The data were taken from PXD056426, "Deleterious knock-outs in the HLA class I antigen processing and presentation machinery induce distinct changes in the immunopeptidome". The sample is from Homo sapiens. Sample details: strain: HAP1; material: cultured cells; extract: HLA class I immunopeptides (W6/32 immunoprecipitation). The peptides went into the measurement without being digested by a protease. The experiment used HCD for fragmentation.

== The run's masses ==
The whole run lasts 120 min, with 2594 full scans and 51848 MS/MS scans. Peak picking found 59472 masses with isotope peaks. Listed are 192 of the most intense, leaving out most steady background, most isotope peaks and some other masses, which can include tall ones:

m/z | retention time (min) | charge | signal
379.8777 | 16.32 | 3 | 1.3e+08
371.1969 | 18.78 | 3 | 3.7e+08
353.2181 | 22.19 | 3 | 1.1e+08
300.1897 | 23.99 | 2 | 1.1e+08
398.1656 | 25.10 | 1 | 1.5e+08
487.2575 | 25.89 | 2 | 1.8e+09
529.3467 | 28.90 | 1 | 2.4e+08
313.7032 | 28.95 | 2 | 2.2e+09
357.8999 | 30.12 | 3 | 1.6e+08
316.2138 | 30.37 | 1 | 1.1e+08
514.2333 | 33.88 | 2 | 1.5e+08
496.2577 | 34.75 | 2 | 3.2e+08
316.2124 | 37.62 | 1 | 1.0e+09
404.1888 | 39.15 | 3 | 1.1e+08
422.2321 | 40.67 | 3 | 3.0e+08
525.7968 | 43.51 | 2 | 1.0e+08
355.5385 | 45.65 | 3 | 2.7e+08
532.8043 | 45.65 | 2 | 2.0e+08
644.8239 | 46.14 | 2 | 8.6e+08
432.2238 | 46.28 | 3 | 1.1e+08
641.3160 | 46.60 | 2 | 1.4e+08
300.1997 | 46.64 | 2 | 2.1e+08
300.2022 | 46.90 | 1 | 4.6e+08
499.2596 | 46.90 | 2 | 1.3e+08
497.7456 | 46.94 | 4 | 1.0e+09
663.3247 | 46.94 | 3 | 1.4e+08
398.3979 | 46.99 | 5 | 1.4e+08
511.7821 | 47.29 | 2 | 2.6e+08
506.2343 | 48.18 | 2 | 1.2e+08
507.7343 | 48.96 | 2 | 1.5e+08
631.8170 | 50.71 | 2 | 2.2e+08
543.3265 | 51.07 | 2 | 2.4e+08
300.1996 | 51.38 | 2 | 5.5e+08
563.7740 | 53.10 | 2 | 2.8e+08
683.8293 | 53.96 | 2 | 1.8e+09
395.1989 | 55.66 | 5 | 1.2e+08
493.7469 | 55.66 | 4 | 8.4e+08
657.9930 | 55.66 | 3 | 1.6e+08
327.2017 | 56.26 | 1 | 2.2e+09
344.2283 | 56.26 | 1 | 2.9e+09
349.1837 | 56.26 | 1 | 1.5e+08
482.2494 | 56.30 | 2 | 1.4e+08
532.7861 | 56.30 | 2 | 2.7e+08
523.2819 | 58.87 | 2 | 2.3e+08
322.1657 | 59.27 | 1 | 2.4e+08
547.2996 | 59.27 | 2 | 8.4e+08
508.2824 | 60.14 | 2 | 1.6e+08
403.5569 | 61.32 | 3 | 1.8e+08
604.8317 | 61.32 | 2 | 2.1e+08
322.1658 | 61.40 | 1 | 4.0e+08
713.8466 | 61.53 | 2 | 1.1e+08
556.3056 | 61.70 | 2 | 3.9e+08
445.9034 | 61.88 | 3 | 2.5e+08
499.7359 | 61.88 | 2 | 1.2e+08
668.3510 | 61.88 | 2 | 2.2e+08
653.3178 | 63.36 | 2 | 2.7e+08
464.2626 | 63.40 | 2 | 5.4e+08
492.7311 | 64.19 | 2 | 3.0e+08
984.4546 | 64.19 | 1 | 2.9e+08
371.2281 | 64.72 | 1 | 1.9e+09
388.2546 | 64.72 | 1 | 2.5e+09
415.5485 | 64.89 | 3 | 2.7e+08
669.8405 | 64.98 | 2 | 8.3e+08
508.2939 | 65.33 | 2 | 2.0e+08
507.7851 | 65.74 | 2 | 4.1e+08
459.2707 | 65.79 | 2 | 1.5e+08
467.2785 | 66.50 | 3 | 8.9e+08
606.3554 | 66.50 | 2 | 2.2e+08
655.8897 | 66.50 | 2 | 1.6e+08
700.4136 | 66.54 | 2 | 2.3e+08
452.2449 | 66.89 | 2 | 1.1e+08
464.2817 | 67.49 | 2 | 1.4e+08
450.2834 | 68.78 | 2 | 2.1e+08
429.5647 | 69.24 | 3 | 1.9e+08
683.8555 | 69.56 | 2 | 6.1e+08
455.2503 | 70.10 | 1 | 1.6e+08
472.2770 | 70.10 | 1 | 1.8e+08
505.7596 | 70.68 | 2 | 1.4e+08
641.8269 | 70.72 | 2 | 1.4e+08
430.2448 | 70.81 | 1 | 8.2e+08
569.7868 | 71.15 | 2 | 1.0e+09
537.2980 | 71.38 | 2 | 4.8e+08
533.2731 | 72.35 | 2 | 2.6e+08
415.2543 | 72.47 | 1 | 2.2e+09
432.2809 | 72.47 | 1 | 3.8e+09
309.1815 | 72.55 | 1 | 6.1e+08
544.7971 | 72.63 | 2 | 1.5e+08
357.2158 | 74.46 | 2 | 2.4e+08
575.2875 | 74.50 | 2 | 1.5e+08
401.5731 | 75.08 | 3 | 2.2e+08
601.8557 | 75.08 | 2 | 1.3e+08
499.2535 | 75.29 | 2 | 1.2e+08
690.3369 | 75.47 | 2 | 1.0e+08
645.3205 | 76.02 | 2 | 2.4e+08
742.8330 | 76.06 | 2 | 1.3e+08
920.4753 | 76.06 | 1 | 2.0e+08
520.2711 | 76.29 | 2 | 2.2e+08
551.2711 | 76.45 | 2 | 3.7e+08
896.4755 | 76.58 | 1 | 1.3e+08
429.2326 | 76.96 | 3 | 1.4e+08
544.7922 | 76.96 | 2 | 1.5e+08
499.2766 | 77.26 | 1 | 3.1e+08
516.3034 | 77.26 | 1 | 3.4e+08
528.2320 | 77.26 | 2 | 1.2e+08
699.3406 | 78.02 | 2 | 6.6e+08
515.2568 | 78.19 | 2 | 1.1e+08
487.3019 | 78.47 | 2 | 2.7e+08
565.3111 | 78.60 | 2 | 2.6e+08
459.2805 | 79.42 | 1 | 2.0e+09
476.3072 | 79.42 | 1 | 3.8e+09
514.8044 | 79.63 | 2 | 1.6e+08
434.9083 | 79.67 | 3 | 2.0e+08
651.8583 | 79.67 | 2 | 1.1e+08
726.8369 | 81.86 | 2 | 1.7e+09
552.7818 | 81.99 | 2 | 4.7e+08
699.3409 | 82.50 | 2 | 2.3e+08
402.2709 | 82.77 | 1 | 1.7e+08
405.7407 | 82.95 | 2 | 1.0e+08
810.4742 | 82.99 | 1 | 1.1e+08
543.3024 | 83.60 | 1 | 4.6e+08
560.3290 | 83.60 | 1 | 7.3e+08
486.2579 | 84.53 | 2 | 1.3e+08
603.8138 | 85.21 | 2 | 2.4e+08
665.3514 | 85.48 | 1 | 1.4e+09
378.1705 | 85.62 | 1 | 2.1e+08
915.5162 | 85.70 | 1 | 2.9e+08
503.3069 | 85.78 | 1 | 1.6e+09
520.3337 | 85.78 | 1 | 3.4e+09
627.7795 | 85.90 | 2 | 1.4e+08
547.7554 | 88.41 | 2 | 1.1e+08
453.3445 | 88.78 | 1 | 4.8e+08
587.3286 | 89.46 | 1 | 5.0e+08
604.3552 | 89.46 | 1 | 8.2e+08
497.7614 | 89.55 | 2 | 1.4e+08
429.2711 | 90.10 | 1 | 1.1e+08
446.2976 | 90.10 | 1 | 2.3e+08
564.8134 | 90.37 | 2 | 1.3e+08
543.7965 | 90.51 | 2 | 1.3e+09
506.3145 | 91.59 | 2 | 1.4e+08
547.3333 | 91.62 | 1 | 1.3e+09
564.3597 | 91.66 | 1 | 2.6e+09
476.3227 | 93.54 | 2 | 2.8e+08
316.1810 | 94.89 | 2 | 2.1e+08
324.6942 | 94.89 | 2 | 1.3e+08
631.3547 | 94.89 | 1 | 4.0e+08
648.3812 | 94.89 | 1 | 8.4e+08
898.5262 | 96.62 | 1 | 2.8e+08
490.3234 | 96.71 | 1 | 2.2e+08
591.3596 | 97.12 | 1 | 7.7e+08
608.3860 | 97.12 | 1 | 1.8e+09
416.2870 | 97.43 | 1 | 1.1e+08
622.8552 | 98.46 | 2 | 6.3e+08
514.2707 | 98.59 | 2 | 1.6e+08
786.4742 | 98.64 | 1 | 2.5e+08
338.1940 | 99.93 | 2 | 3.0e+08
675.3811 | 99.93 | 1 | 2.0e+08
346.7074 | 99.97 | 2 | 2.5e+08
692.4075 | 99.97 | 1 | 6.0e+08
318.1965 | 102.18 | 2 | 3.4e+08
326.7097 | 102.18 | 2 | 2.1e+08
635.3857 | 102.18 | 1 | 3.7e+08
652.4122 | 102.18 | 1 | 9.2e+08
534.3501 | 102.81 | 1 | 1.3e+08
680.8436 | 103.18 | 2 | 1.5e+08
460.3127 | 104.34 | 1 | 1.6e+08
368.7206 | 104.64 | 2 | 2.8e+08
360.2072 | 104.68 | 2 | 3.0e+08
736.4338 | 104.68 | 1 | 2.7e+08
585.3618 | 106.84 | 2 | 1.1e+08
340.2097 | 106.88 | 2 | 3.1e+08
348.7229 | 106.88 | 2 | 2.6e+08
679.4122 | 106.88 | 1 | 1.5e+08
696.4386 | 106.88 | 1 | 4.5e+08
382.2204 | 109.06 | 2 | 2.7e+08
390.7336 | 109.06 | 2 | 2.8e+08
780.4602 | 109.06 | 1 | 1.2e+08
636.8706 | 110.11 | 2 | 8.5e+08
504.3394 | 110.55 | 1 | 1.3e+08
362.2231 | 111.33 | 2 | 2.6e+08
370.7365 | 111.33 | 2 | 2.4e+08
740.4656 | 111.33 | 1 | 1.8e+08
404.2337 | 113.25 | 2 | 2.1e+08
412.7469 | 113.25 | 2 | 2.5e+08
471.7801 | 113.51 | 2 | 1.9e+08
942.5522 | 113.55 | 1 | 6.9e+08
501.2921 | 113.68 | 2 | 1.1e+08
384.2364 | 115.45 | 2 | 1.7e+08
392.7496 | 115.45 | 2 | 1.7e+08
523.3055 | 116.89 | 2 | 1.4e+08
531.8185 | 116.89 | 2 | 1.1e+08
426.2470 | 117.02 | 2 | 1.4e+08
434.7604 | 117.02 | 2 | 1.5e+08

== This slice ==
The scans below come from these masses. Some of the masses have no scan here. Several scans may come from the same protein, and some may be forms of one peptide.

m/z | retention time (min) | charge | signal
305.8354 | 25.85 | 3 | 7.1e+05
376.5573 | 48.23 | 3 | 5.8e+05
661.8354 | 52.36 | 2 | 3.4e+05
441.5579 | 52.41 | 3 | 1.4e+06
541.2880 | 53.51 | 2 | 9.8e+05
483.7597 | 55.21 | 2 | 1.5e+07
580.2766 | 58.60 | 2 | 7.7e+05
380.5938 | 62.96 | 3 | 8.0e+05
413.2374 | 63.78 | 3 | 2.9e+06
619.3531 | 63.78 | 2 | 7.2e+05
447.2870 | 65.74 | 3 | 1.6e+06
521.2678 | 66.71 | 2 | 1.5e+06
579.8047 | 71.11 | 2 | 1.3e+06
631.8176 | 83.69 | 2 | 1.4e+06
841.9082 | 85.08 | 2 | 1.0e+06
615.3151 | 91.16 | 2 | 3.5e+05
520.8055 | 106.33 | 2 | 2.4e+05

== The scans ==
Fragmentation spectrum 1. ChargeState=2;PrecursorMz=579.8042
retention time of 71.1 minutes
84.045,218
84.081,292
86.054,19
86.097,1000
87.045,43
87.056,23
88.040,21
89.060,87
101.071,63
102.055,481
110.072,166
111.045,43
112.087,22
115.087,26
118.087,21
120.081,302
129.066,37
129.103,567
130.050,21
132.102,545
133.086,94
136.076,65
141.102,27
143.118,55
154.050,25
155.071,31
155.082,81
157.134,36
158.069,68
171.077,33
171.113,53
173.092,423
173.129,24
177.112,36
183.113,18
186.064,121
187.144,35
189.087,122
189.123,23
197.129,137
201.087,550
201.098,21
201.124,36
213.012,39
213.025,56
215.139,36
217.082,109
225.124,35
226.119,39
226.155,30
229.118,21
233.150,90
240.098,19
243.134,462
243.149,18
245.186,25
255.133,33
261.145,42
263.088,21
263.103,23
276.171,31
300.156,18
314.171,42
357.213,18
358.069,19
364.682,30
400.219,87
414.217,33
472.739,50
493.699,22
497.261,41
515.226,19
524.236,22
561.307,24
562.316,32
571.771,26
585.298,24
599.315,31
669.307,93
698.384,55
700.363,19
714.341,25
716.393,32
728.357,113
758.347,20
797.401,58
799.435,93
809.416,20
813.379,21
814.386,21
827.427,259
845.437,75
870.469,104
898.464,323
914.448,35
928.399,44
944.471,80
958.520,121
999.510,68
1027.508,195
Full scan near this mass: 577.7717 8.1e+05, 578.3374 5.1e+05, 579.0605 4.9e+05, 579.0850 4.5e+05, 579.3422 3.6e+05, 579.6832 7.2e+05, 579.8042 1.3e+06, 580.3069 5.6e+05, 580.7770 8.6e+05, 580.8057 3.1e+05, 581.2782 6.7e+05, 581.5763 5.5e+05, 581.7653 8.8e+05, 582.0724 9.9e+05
Peak identities: 84.045 -> Imm-E-H2O, 86.097 -> Imm-L/I, 102.055 -> Imm-E, 112.087 -> Imm-R-NH3, 132.102 -> y1, 143.118 -> internal-VA-CO, 171.113 -> internal-VA, 173.092 -> a2, 201.087 -> b2, 201.124 -> internal-EV-CO, 229.118 -> internal-EV, 243.134 -> y2-H2O, 261.145 -> y2, 300.156 -> internal-EVA, 314.171 -> b3, 364.682 -> b6²⁺, 414.217 -> b7²⁺, 599.315 -> b5, 698.384 -> y6-H2O, 700.363 -> a6, 716.393 -> y6, 728.357 -> b6, 799.435 -> a7, 809.416 -> b7-H2O, 827.427 -> b7, 845.437 -> y7, 870.469 -> a8, 898.464 -> b8, 958.520 -> y8, 999.510 -> a9, 1027.508 -> b9
Putative peptide: AELEREVAEL
Conf.: 0.99

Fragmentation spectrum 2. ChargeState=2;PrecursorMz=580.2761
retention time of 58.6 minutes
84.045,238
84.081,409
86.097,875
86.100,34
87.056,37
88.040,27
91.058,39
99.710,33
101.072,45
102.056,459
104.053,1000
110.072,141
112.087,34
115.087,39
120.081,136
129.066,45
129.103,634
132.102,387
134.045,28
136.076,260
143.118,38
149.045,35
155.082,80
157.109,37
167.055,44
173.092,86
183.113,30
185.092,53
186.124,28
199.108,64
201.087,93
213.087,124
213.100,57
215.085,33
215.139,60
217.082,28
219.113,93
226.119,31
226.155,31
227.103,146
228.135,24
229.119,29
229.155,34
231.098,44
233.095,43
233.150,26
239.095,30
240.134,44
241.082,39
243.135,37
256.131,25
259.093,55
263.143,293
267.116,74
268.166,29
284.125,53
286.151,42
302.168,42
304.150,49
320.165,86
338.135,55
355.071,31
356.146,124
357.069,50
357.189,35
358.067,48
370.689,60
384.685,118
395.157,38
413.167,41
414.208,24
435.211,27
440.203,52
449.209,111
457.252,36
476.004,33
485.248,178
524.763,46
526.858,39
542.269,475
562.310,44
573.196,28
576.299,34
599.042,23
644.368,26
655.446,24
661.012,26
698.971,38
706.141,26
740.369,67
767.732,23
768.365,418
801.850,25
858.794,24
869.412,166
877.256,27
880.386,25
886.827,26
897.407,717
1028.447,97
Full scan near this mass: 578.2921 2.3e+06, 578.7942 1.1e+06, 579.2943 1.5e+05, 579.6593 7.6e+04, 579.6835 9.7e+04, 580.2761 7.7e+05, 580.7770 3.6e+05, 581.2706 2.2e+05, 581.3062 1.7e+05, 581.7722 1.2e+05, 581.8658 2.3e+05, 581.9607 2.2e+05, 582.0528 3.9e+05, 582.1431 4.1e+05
Peak identities: 84.045 -> Imm-E-H2O, 86.097 -> Imm-L/I, 101.072 -> internal-AG-CO, 102.056 -> Imm-E, 104.053 -> Imm-M, 112.087 -> Imm-R-NH3, 129.066 -> internal-AG, 132.102 -> y1, 155.082 -> internal-GP, 173.092 -> internal-EA-CO, 199.108 -> internal-PE-CO, 201.087 -> internal-EA, 226.119 -> internal-AGP, 227.103 -> internal-PE, 231.098 -> internal-EE-CO, 241.082 -> internal-EE-H2O, 259.093 -> internal-EE, 263.143 -> y2, 284.125 -> internal-GPE, 286.151 -> b2, 320.165 -> b7²⁺, 338.135 -> internal-PEE-H2O, 356.146 -> internal-PEE, 357.189 -> b3, 384.685 -> b8²⁺, 413.167 -> internal-GPEE, 414.208 -> b4, 440.203 -> b9-H2O²⁺, 449.209 -> b9²⁺, 457.252 -> a5, 485.248 -> b5, 542.269 -> b6, 740.369 -> a8, 768.365 -> b8, 869.412 -> a9, 880.386 -> b9-NH3, 897.407 -> b9, 1028.447 -> b10
Putative peptide: REAGAGPEEML
Conf.: 0.99

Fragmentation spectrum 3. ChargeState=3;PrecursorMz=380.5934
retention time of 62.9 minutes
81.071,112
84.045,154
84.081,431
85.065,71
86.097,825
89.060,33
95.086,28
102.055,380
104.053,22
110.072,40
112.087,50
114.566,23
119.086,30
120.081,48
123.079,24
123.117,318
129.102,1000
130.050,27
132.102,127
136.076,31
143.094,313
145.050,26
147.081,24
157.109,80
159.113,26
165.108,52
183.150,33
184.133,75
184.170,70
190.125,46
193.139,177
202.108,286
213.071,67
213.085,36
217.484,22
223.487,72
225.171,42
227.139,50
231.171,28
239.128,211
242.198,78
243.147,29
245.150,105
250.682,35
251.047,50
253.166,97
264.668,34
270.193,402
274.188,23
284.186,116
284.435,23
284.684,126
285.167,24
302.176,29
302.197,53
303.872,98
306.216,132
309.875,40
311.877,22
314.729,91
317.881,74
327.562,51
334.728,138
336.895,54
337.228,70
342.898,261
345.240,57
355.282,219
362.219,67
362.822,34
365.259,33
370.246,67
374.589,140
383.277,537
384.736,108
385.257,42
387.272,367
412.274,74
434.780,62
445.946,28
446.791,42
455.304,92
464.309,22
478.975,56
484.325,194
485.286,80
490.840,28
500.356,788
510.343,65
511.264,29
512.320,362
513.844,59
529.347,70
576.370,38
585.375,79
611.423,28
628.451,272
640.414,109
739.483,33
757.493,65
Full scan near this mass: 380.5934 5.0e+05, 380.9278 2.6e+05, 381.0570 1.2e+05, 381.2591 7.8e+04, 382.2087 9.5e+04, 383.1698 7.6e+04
Peak identities: 84.045 -> Imm-E-H2O, 84.081 -> Imm-K-NH3, 86.097 -> Imm-L/I, 102.055 -> Imm-E, 112.087 -> Imm-R-NH3, 132.102 -> y1, 231.171 -> y2, 242.198 -> a2, 250.682 -> y4²⁺, 253.166 -> b2-NH3, 270.193 -> b2, 306.216 -> y5-NH3²⁺, 314.729 -> y5²⁺, 355.282 -> a3, 370.246 -> y3-NH3, 374.589 -> p-H2O³⁺, 383.277 -> b3, 387.272 -> y3, 446.791 -> b7-NH3²⁺, 455.304 -> b7²⁺, 484.325 -> a4, 500.356 -> y4, 512.320 -> b4, 611.423 -> y5-NH3, 628.451 -> y5, 640.414 -> b5, 739.483 -> y6-H2O, 757.493 -> y6
Putative peptide: RLLEKIRVL
Conf.: 0.99

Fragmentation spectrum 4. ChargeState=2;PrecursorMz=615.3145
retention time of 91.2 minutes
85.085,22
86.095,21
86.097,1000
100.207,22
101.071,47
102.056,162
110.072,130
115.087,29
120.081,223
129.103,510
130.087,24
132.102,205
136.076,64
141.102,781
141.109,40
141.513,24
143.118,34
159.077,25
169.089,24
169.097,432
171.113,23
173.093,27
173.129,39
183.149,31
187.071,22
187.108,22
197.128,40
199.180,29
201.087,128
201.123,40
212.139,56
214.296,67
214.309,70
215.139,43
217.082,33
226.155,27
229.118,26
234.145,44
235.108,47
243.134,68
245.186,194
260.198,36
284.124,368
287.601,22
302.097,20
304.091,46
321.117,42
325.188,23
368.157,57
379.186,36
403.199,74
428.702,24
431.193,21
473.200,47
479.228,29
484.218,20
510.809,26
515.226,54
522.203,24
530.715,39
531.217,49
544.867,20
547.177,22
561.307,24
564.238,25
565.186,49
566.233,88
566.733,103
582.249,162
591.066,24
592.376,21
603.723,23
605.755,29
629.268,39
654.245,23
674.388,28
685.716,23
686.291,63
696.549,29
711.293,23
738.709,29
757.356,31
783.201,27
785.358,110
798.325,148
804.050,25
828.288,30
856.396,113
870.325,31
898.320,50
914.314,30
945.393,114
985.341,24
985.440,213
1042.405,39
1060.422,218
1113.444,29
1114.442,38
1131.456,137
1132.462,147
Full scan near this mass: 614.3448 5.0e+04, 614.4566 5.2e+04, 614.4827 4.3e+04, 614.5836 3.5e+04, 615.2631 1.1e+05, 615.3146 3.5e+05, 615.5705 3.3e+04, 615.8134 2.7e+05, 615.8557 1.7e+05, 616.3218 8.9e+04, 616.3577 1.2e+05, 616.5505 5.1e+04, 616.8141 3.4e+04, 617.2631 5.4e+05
Peak identities: 86.097 -> Imm-L/I, 102.056 -> Imm-E, 110.072 -> Imm-H, 120.081 -> Imm-F, 132.102 -> y1, 245.186 -> y2, 368.157 -> b3, 428.702 -> b8²⁺, 484.218 -> b9-H2O²⁺, 515.226 -> b4, 629.268 -> b5, 686.291 -> b6, 785.358 -> b7, 856.396 -> b8, 985.440 -> b9
Putative peptide: TEHFNGVAELL
Conf.: 0.99

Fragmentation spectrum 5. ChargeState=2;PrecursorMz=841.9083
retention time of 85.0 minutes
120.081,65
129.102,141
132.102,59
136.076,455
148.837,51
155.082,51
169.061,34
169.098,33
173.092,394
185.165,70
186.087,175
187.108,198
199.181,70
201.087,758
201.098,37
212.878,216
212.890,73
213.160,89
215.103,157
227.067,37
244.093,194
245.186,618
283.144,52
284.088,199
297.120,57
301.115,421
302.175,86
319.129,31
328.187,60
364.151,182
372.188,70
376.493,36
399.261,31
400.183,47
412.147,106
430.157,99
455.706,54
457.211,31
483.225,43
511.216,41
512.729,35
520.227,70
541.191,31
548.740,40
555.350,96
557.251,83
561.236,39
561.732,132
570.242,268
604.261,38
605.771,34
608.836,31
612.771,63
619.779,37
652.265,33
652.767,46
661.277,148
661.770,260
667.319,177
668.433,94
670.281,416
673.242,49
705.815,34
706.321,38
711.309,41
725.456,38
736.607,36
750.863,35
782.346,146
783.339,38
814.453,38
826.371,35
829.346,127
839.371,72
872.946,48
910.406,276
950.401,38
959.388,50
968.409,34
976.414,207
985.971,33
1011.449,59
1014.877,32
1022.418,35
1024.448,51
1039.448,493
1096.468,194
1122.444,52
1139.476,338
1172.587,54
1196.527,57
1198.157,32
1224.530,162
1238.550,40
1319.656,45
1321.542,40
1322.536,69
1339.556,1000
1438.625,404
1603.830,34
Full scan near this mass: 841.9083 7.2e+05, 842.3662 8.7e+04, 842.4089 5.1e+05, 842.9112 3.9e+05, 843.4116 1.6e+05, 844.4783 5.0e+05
Peak identities: 120.081 -> Imm-F, 132.102 -> y1, 136.076 -> Imm-Y, 173.092 -> a2, 185.165 -> internal-VL-CO, 186.087 -> internal-GQ, 187.108 -> internal-DV-CO, 201.087 -> b2, 213.160 -> internal-VL, 215.103 -> internal-DV, 244.093 -> internal-DQ, 245.186 -> y2, 301.115 -> internal-GQD, 328.187 -> internal-DVL, 364.151 -> b3, 400.183 -> internal-GQDV, 430.157 -> internal-DQEG, 455.706 -> b7²⁺, 483.225 -> a4, 511.216 -> b4, 520.227 -> b8²⁺, 548.740 -> b9²⁺, 604.261 -> b10-NH3²⁺, 612.771 -> b10²⁺, 661.277 -> b11-H2O²⁺, 661.770 -> b11-NH3²⁺, 667.319 -> b5, 670.281 -> b11²⁺, 711.309 -> b12-NH3²⁺, 782.346 -> b6, 910.406 -> b7, 1011.449 -> a8, 1022.418 -> b8-NH3, 1039.448 -> b8, 1096.468 -> b9, 1172.587 -> y10, 1196.527 -> a10, 1224.530 -> b10, 1319.656 -> y11, 1321.542 -> b11-H2O, 1322.536 -> b11-NH3, 1339.556 -> b11, 1438.625 -> b12
Putative peptide: AEYFRDQEGQDVLL
Conf.: 0.99

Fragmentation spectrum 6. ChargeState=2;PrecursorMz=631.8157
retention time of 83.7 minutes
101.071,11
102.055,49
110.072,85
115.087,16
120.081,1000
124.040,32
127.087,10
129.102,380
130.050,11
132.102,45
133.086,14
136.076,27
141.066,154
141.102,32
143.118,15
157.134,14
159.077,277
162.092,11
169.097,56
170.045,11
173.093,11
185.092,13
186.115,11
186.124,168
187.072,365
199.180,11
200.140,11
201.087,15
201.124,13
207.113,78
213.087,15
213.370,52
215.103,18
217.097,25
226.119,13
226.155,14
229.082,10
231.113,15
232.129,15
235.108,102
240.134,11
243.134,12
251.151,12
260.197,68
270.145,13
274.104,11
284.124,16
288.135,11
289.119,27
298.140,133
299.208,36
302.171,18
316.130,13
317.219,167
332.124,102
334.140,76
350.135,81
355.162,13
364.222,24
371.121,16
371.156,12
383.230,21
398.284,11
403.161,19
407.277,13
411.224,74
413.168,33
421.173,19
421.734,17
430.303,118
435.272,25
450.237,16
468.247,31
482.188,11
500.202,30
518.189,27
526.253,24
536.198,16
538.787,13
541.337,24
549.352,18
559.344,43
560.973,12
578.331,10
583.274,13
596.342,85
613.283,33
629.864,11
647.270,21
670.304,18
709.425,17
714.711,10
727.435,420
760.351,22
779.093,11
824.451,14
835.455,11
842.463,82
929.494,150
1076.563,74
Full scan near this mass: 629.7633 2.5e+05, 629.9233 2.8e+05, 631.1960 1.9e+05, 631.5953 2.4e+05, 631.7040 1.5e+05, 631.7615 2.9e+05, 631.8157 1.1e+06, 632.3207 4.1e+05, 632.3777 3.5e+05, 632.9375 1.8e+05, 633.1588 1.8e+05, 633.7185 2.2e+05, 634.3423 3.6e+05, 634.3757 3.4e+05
Peak identities: 102.055 -> Imm-E, 120.081 -> Imm-F, 132.102 -> y1, 141.102 -> internal-PA-CO, 159.077 -> a2, 169.097 -> internal-PA, 173.093 -> internal-AE-CO, 185.092 -> internal-DP-CO, 186.124 -> internal-GK, 187.072 -> b2, 201.087 -> internal-AE, 207.113 -> internal-FS-CO, 213.087 -> internal-DP, 217.097 -> internal-FS-H2O, 235.108 -> internal-FS, 243.134 -> internal-EL, 260.197 -> y2, 284.124 -> internal-DPA, 298.140 -> internal-PAE, 299.208 -> y3-H2O, 316.130 -> b3-H2O, 317.219 -> y3, 332.124 -> internal-FSD-H2O, 334.140 -> b3, 350.135 -> internal-FSD, 364.222 -> y7²⁺, 371.156 -> internal-SDPA, 403.161 -> b4-H2O, 411.224 -> internal-PAEL, 413.168 -> internal-DPAE, 421.173 -> b4, 421.734 -> y8²⁺, 430.303 -> y4, 468.247 -> internal-PAELG, 518.189 -> b5-H2O, 536.198 -> b5, 538.787 -> y10²⁺, 541.337 -> y5-H2O, 559.344 -> y5, 596.342 -> internal-PAELGK, 709.425 -> y7-H2O, 727.435 -> y7, 824.451 -> y8-H2O, 842.463 -> y8, 929.494 -> y9, 1076.563 -> y10
Putative peptide: GEFSDPAELGKL
Conf.: 0.90

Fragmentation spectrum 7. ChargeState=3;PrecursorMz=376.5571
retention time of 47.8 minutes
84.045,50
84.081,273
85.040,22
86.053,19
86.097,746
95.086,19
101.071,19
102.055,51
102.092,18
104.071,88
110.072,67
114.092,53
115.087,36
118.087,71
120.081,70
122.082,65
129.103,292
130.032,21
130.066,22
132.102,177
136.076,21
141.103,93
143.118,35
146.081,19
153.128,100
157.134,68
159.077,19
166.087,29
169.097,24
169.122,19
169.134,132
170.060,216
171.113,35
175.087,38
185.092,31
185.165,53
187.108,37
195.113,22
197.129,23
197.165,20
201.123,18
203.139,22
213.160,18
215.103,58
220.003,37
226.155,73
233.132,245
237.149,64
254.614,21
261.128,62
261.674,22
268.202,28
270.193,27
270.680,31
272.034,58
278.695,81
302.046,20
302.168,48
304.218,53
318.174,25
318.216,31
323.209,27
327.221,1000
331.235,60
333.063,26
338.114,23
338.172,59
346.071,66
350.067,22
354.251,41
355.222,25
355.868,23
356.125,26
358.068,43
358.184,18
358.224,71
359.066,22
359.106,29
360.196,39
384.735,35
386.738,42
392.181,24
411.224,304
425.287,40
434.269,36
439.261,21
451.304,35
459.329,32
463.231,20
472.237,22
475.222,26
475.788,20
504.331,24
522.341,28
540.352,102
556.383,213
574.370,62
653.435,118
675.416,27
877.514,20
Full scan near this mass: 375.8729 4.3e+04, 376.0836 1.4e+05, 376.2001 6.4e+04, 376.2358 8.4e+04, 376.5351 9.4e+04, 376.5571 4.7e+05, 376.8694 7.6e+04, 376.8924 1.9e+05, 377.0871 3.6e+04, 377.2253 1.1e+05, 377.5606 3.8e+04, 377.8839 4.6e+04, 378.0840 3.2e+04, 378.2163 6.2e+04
Peak identities: 84.081 -> Imm-K-NH3, 86.097 -> Imm-L/I, 114.092 -> y1-H2O, 132.102 -> y1, 185.165 -> internal-IV-CO, 187.108 -> internal-VD-CO, 195.113 -> internal-PP, 197.129 -> b2-CH4SO, 203.139 -> y2, 213.160 -> internal-IV, 215.103 -> internal-VD, 226.155 -> internal-PK, 233.132 -> a2, 261.128 -> b2, 278.695 -> y5²⁺, 323.209 -> internal-PPK, 327.221 -> y6²⁺, 331.235 -> y3, 354.251 -> internal-PKK, 355.222 -> p-CH4SO³⁺, 360.196 -> b3, 384.735 -> y7²⁺, 411.224 -> b4-CH4SO, 425.287 -> internal-PKKA, 434.269 -> y8²⁺, 451.304 -> internal-PPKK, 459.329 -> y4, 475.222 -> b4, 522.341 -> internal-PPKKA, 556.383 -> y5, 653.435 -> y6
Putative peptide: M(+15.99)IVDPPKKAL
Conf.: 0.99

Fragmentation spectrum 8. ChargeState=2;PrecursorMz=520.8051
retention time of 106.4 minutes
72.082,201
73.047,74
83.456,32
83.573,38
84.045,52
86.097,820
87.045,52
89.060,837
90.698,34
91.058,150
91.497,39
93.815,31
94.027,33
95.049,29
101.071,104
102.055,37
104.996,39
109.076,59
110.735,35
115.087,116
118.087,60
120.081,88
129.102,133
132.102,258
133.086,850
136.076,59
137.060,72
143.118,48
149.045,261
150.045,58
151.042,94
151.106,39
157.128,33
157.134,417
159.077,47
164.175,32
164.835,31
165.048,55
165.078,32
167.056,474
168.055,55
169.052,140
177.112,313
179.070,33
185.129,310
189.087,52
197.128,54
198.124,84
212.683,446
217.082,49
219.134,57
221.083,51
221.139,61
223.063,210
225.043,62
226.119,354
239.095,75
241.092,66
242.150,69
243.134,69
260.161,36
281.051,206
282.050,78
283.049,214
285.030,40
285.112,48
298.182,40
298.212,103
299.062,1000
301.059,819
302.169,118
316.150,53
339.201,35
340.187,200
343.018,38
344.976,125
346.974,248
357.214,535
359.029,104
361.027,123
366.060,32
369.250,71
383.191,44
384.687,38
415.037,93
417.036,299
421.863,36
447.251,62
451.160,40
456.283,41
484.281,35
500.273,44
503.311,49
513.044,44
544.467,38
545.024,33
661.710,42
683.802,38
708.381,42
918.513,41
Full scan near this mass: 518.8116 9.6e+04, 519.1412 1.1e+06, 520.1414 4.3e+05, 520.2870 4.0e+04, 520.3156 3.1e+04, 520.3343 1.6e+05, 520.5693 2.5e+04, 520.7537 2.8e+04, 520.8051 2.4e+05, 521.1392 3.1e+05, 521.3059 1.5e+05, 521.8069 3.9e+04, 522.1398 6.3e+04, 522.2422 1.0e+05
Peak identities: 72.082 -> Imm-V, 84.045 -> Imm-E-H2O, 86.097 -> Imm-L/I, 101.071 -> Imm-Q, 102.055 -> Imm-E, 132.102 -> y1, 157.134 -> a2, 185.129 -> b2, 242.150 -> y2-H2O, 243.134 -> y2-NH3, 260.161 -> y2, 298.212 -> b3, 316.150 -> internal-SEV, 339.201 -> y3-H2O, 340.187 -> y3-NH3, 357.214 -> y3, 369.250 -> b4, 456.283 -> b5
Putative peptide: ALLASEVPQL
Conf.: 0.99

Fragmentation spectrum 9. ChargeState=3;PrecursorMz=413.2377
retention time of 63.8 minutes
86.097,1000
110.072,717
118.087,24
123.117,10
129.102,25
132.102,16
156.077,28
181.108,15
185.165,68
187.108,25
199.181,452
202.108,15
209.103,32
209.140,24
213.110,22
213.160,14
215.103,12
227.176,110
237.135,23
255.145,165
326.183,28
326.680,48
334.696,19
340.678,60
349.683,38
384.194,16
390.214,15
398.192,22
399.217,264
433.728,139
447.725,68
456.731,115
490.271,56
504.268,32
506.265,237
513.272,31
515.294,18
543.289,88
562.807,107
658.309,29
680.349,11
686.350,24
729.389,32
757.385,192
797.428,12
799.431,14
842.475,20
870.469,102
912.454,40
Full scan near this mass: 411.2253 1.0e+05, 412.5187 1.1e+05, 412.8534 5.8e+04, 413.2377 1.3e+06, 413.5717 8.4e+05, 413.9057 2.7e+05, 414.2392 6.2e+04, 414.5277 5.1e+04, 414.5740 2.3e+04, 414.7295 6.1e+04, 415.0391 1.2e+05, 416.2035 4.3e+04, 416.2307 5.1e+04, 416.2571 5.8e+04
Peak identities: 86.097 -> Imm-L/I, 110.072 -> Imm-H, 118.087 -> y1, 181.108 -> internal-AH-CO, 185.165 -> internal-LV-CO, 187.108 -> internal-SV, 199.181 -> a2, 209.103 -> internal-AH, 213.160 -> internal-LV, 215.103 -> internal-VD, 227.176 -> b2, 237.135 -> y2-H2O, 255.145 -> y2, 326.183 -> y3, 334.696 -> y6²⁺, 390.214 -> y7-H2O²⁺, 399.217 -> y7²⁺, 447.725 -> y8-H2O²⁺, 456.731 -> y8²⁺, 506.265 -> y9²⁺, 562.807 -> y10²⁺, 797.428 -> y7, 912.454 -> y8
Putative peptide: LLVDERSVAHV
Conf.: 0.99

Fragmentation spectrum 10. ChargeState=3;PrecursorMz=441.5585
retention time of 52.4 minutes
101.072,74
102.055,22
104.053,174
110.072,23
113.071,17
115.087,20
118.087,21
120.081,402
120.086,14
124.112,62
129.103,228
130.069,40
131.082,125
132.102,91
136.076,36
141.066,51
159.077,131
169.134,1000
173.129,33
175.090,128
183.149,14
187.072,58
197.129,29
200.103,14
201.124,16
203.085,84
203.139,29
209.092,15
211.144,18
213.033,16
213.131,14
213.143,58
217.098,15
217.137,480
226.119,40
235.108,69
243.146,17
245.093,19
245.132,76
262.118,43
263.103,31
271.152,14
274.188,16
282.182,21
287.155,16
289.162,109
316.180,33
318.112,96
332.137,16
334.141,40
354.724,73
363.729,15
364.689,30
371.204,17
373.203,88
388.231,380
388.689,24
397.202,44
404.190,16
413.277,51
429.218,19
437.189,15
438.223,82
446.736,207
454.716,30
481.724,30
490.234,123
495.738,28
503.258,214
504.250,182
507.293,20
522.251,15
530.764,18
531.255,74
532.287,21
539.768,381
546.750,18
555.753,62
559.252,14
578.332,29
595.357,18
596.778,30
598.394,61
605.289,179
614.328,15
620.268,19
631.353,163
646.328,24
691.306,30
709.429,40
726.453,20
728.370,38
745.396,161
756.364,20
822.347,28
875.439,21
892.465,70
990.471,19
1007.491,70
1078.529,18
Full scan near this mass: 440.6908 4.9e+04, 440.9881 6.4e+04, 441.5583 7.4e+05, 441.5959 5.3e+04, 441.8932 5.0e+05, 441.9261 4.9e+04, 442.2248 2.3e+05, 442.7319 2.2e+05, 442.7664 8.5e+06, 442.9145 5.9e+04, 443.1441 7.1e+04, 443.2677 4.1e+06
Peak identities: 104.053 -> Imm-M, 118.087 -> y1, 120.081 -> Imm-F, 159.077 -> internal-AD-CO, 175.090 -> internal-MA-CO, 187.072 -> internal-AD, 203.085 -> internal-MA, 217.137 -> a2, 235.108 -> internal-DF-CO, 243.146 -> internal-NK, 245.132 -> b2, 262.118 -> internal-FN, 263.103 -> internal-DF, 271.152 -> internal-NR, 274.188 -> y2, 316.180 -> y5²⁺, 318.112 -> internal-MAD, 334.141 -> internal-ADF, 364.689 -> y6-NH3²⁺, 371.204 -> y3-NH3, 373.203 -> y6²⁺, 388.231 -> y3, 438.223 -> y7-NH3²⁺, 446.736 -> y7²⁺, 495.738 -> y8-NH3²⁺, 503.258 -> y4, 504.250 -> y8²⁺, 530.764 -> y9-H2O²⁺, 531.255 -> y9-NH3²⁺, 539.768 -> y9²⁺, 596.778 -> y10-NH3²⁺, 605.289 -> y10²⁺, 614.328 -> y5-NH3, 631.353 -> y5, 728.370 -> y6-NH3, 745.396 -> y6, 875.439 -> y7-NH3, 892.465 -> y7, 990.471 -> y8-NH3, 1007.491 -> y8, 1078.529 -> y9
Putative peptide: LMADFNKDNRV
Conf.: 0.99

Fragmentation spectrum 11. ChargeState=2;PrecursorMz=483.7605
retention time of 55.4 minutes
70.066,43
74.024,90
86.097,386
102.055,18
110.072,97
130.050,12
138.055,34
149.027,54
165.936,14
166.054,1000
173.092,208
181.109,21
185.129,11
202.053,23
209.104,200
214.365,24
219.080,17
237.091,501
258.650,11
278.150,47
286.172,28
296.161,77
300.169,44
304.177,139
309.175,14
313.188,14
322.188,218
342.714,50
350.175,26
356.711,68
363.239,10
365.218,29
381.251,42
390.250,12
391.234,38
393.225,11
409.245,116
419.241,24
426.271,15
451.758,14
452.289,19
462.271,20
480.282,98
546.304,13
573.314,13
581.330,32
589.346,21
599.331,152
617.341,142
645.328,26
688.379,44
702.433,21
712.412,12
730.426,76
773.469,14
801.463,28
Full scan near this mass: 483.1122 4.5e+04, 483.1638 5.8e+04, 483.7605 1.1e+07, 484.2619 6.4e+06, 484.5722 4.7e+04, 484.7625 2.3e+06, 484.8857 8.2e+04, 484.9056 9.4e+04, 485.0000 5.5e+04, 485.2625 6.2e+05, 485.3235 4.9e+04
Peak identities: 70.066 -> Imm-P, 86.097 -> Imm-L/I, 102.055 -> y1-CH4SO, 110.072 -> Imm-H, 166.054 -> y1, 173.092 -> y2-CH4SO, 181.109 -> a2, 185.129 -> internal-AI, 209.104 -> b2, 219.080 -> y2-H2O, 237.091 -> y2, 258.650 -> b5²⁺, 278.150 -> internal-PPT-H2O, 296.161 -> internal-PPT, 300.169 -> b6-H2O²⁺, 304.177 -> b3-H2O, 309.175 -> b6²⁺, 322.188 -> b3, 350.175 -> y3, 356.711 -> b7-H2O²⁺, 409.245 -> internal-IPPT, 419.241 -> b4, 451.758 -> p-CH4SO²⁺, 480.282 -> internal-PPTLA, 581.330 -> y6-CH4SO, 589.346 -> a6, 599.331 -> b6-H2O, 617.341 -> b6, 645.328 -> y6, 702.433 -> a7, 712.412 -> b7-H2O, 730.426 -> b7, 773.469 -> a8, 801.463 -> b8
Putative peptide: HAIPPTLAM(+15.99)
Conf.: 0.98

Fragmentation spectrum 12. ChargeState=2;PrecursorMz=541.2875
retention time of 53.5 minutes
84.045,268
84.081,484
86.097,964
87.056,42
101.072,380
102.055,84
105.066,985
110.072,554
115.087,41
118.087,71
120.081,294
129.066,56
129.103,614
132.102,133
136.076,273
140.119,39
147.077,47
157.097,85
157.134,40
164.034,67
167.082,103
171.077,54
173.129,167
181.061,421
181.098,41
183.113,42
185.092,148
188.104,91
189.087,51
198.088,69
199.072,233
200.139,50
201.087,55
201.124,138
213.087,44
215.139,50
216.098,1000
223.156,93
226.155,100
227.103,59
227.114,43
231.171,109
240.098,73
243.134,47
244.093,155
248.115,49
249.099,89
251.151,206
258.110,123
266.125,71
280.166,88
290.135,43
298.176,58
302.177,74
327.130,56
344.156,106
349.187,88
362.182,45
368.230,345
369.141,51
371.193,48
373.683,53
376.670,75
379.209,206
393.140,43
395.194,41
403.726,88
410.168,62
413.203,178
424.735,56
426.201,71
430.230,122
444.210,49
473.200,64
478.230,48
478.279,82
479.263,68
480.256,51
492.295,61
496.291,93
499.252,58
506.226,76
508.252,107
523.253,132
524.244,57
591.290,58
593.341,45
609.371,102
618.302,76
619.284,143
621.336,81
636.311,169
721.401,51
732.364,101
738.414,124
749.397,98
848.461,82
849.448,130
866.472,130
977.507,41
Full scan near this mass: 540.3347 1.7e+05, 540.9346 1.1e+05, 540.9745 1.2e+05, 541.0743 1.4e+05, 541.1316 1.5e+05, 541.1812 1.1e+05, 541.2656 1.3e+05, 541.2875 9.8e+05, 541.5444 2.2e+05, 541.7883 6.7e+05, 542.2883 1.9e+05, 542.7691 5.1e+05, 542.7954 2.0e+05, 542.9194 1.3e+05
Peak identities: 84.045 -> Imm-E-H2O, 86.097 -> Imm-L/I, 101.072 -> Imm-Q, 102.055 -> Imm-E, 110.072 -> Imm-H, 118.087 -> y1, 188.104 -> a2, 198.088 -> b2-H2O, 199.072 -> b2-NH3, 216.098 -> b2, 231.171 -> y2, 327.130 -> b3-NH3, 344.156 -> b3, 368.230 -> y3, 371.193 -> internal-QEI, 379.209 -> internal-IQH, 424.735 -> y7-H2O²⁺, 426.201 -> b7²⁺, 473.200 -> b4, 478.279 -> y4-H2O, 479.263 -> y4-NH3, 492.295 -> internal-IQHI, 496.291 -> y4, 499.252 -> internal-QQEI, 508.252 -> internal-EIQH, 609.371 -> y5, 721.401 -> y6-NH3, 738.414 -> y6, 848.461 -> y7-H2O, 849.448 -> y7-NH3, 866.472 -> y7, 977.507 -> y8-NH3
Putative peptide: SQQEIQHIV
Conf.: 0.99

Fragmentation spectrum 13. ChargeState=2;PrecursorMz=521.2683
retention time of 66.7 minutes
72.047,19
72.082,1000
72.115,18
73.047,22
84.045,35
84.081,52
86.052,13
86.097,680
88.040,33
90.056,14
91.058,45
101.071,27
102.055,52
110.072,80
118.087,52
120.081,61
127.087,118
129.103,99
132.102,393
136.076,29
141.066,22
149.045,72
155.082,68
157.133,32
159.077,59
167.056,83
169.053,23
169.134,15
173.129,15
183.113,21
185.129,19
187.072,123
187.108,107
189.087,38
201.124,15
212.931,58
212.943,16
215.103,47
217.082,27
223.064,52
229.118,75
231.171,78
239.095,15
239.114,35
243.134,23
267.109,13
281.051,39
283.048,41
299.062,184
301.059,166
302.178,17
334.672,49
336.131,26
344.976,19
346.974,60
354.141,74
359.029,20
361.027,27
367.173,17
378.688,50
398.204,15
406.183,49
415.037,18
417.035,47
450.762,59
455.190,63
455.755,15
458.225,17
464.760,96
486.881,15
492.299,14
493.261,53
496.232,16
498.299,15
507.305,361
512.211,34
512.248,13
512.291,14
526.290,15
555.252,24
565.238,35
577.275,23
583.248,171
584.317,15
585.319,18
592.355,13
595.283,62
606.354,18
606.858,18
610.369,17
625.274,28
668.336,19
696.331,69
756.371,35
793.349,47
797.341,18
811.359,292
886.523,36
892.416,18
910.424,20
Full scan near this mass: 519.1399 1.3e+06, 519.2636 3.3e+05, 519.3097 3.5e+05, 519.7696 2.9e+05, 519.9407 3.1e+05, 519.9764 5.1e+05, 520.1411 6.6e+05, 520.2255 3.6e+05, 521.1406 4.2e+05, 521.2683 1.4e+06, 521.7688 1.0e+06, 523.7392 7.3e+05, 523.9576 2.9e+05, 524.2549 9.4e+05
Peak identities: 72.082 -> Imm-V, 84.045 -> Imm-E-H2O, 86.097 -> Imm-L/I, 88.040 -> Imm-D, 102.055 -> Imm-E, 110.072 -> Imm-H, 132.102 -> y1, 141.066 -> internal-TG-H2O, 157.133 -> internal-AI-CO, 159.077 -> internal-TG, 185.129 -> internal-AI, 187.108 -> internal-DV-CO, 189.087 -> a2, 201.124 -> internal-ID-CO, 215.103 -> internal-DV, 217.082 -> b2, 229.118 -> internal-ID, 231.171 -> y2, 239.114 -> internal-HT, 267.109 -> internal-EH, 336.131 -> b3-H2O, 354.141 -> b3, 367.173 -> internal-HTGA, 406.183 -> b8²⁺, 455.190 -> b4, 512.211 -> b5, 555.252 -> a6, 565.238 -> b6-H2O, 583.248 -> b6, 668.336 -> a7, 696.331 -> b7, 793.349 -> b8-H2O, 811.359 -> b8, 892.416 -> b9-H2O, 910.424 -> b9
Putative peptide: SEHTGAIDVL
Conf.: 0.99

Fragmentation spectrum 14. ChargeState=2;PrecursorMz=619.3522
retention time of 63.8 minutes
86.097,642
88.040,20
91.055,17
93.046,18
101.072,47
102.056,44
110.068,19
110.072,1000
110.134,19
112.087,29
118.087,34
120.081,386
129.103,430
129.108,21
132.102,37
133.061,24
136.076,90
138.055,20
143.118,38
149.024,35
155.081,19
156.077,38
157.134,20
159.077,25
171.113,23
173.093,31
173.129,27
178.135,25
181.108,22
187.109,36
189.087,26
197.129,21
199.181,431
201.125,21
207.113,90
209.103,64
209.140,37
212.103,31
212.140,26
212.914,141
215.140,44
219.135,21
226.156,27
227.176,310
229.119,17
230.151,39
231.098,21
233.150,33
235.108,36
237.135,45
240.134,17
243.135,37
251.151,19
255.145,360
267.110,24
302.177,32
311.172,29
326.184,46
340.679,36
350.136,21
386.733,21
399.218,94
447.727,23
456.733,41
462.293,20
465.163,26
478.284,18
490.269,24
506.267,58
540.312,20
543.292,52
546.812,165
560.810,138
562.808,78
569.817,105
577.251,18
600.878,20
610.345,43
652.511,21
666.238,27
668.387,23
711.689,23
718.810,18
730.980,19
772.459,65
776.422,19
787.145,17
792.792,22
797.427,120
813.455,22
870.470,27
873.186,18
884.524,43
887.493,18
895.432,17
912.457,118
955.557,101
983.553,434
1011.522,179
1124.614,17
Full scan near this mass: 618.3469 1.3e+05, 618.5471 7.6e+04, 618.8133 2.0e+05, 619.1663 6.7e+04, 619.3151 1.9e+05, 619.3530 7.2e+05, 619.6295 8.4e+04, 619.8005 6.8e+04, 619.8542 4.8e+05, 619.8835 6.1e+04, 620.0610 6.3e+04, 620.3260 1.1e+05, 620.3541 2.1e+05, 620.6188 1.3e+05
The same neutral mass as scan 9, in a different charge state and at about the same time. Recurring here: scan 9's y2, y3, y7, y7²⁺, y8, y8²⁺, y9²⁺ and y10²⁺.
Peak identities: 86.097 -> Imm-L/I, 88.040 -> Imm-D, 102.056 -> Imm-E, 110.072 -> Imm-H, 112.087 -> Imm-R-NH3, 118.087 -> y1, 143.118 -> internal-VA-CO, 171.113 -> internal-VA, 181.108 -> internal-AH-CO, 187.109 -> internal-SV, 199.181 -> a2, 209.103 -> internal-AH, 227.176 -> b2, 237.135 -> y2-H2O, 255.145 -> y2, 326.184 -> y3, 399.218 -> y7²⁺, 447.727 -> y8-H2O²⁺, 456.733 -> y8²⁺, 506.267 -> y9²⁺, 560.810 -> b10²⁺, 562.808 -> y10²⁺, 610.345 -> p-H2O²⁺, 668.387 -> y6, 797.427 -> y7, 813.455 -> b7, 895.432 -> y8-NH3, 912.457 -> y8, 955.557 -> a9, 983.553 -> b9, 1011.522 -> y9, 1124.614 -> y10
Putative peptide: LLVDERSVAHV
Conf.: 0.99

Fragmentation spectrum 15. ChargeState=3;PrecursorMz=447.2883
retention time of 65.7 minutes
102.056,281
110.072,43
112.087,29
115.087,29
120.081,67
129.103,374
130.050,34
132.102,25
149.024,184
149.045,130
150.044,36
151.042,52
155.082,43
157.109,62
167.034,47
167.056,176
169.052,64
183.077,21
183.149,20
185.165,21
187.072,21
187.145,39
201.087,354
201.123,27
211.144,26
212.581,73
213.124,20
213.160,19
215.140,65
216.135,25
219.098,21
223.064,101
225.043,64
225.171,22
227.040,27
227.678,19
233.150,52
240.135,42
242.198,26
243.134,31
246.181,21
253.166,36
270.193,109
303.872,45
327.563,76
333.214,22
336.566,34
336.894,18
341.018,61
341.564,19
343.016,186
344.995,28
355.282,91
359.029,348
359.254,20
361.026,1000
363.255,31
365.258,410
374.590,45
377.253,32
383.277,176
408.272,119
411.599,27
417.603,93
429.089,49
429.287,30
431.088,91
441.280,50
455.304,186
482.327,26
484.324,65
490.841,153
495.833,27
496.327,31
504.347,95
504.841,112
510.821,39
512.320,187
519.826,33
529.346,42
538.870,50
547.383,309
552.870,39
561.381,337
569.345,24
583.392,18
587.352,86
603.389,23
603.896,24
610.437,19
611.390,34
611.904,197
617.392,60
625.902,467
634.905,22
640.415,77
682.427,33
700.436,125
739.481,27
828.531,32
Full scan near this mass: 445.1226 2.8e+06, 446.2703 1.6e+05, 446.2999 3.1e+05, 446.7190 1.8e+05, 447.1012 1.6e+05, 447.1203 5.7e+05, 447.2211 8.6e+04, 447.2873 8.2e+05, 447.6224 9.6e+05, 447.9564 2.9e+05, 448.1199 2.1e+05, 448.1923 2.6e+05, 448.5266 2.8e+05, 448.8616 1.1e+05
Relative to scan 3, this peptide measures about 200.08 Da heavier. Recurring here: that scan's b2, b3, b4, b5 and b7²⁺. Shifted by that mass: that scan's y3 to 587.352 (y5 here), y4 to 700.436 (y6 here), y5 to 828.531 (y7 here).
Peak identities: 102.056 -> Imm-E, 112.087 -> Imm-R-NH3, 201.087 -> y2-H2O, 219.098 -> y2, 242.198 -> a2, 253.166 -> b2-NH3, 270.193 -> b2, 355.282 -> a3, 377.253 -> b6²⁺, 383.277 -> b3, 441.280 -> p-H2O³⁺, 455.304 -> b7²⁺, 484.324 -> a4, 495.833 -> b8-H2O²⁺, 496.327 -> b8-NH3²⁺, 504.841 -> b8²⁺, 512.320 -> b4, 552.870 -> b9-NH3²⁺, 561.381 -> b9²⁺, 569.345 -> y5-H2O, 587.352 -> y5, 617.392 -> b10-NH3²⁺, 625.902 -> b10²⁺, 640.415 -> b5, 682.427 -> y6-H2O, 700.436 -> y6, 828.531 -> y7
Putative peptide: RLLEKIRVLEA
Conf.: 0.99

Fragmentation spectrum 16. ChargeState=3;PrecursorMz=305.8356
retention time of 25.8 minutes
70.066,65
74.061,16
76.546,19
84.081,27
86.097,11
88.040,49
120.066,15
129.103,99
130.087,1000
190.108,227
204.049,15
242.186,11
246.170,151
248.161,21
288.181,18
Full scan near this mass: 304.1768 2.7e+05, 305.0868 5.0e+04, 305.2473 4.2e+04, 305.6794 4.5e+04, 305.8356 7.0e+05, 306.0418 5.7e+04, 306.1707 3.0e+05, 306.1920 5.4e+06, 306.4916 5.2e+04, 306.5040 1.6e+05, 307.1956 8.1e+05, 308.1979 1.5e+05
Peak identities: 70.066 -> Imm-P, 74.061 -> Imm-T, 84.081 -> Imm-K-NH3, 86.097 -> Imm-L/I, 88.040 -> a1, 120.066 -> y1, 248.161 -> y2
Putative peptide: DERGPIKT
Conf.: 0.90

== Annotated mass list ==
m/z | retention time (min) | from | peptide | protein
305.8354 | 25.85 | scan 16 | DERGPIKT | ATP5F1B
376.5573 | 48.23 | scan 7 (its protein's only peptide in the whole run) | M(+15.99)IVDPPKKAL | EMSY (rests on one peptide)
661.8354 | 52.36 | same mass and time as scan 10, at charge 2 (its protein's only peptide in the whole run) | LMADFNKDNRV | DIPK1B (rests on one peptide)
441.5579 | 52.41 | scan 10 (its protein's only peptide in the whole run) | LMADFNKDNRV | DIPK1B (rests on one peptide)
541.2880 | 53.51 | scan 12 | SQQEIQHIV | CNOT1
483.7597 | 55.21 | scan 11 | HAIPPTLAM(+15.99) | CNOT1
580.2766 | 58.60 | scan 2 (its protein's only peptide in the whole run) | REAGAGPEEML | BCL9 (rests on one peptide)
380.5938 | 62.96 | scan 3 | RLLEKIRVL | CEP55
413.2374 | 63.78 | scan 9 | LLVDERSVAHV | CNOT1
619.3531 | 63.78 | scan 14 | LLVDERSVAHV | CNOT1
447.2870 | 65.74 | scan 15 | RLLEKIRVLEA | CEP55
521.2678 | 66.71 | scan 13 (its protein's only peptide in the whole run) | SEHTGAIDVL | TMED8 (rests on one peptide)
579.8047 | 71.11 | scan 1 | AELEREVAEL | HOOK2
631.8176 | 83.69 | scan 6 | GEFSDPAELGKL | HOOK2
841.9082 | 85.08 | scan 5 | AEYFRDQEGQDVLL | ATP5F1B
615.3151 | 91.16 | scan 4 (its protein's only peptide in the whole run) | TEHFNGVAELL | PPP2R5A (or a close relative) (rests on one peptide)
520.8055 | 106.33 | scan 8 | ALLASEVPQL | BRAT1

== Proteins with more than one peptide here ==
- Scans 1 and 6: 2 peptides of Protein Hook homolog 2 (HOOK2, Q96ED9). These scans cover residues 103-114 and 267-276 of its 719 residues.
- Scans 3 and 15: 2 peptides of Centrosomal protein of 55 kDa (CEP55, Q53EZ4). These scans cover residues 58-68 of its 464 residues.
- Scans 5 and 16: 2 peptides of ATP synthase F(1) complex subunit beta, mitochondrial (ATP5F1B, P06576). These scans cover residues 153-160 and 290-303 of its 529 residues.
- Scans 9, 11, 12 and 14: 3 peptides of CCR4-NOT transcription complex subunit 1 (CNOT1, A5YKK6). These scans cover residues 28-36, 1624-1632 and 1769-1779 of its 2376 residues.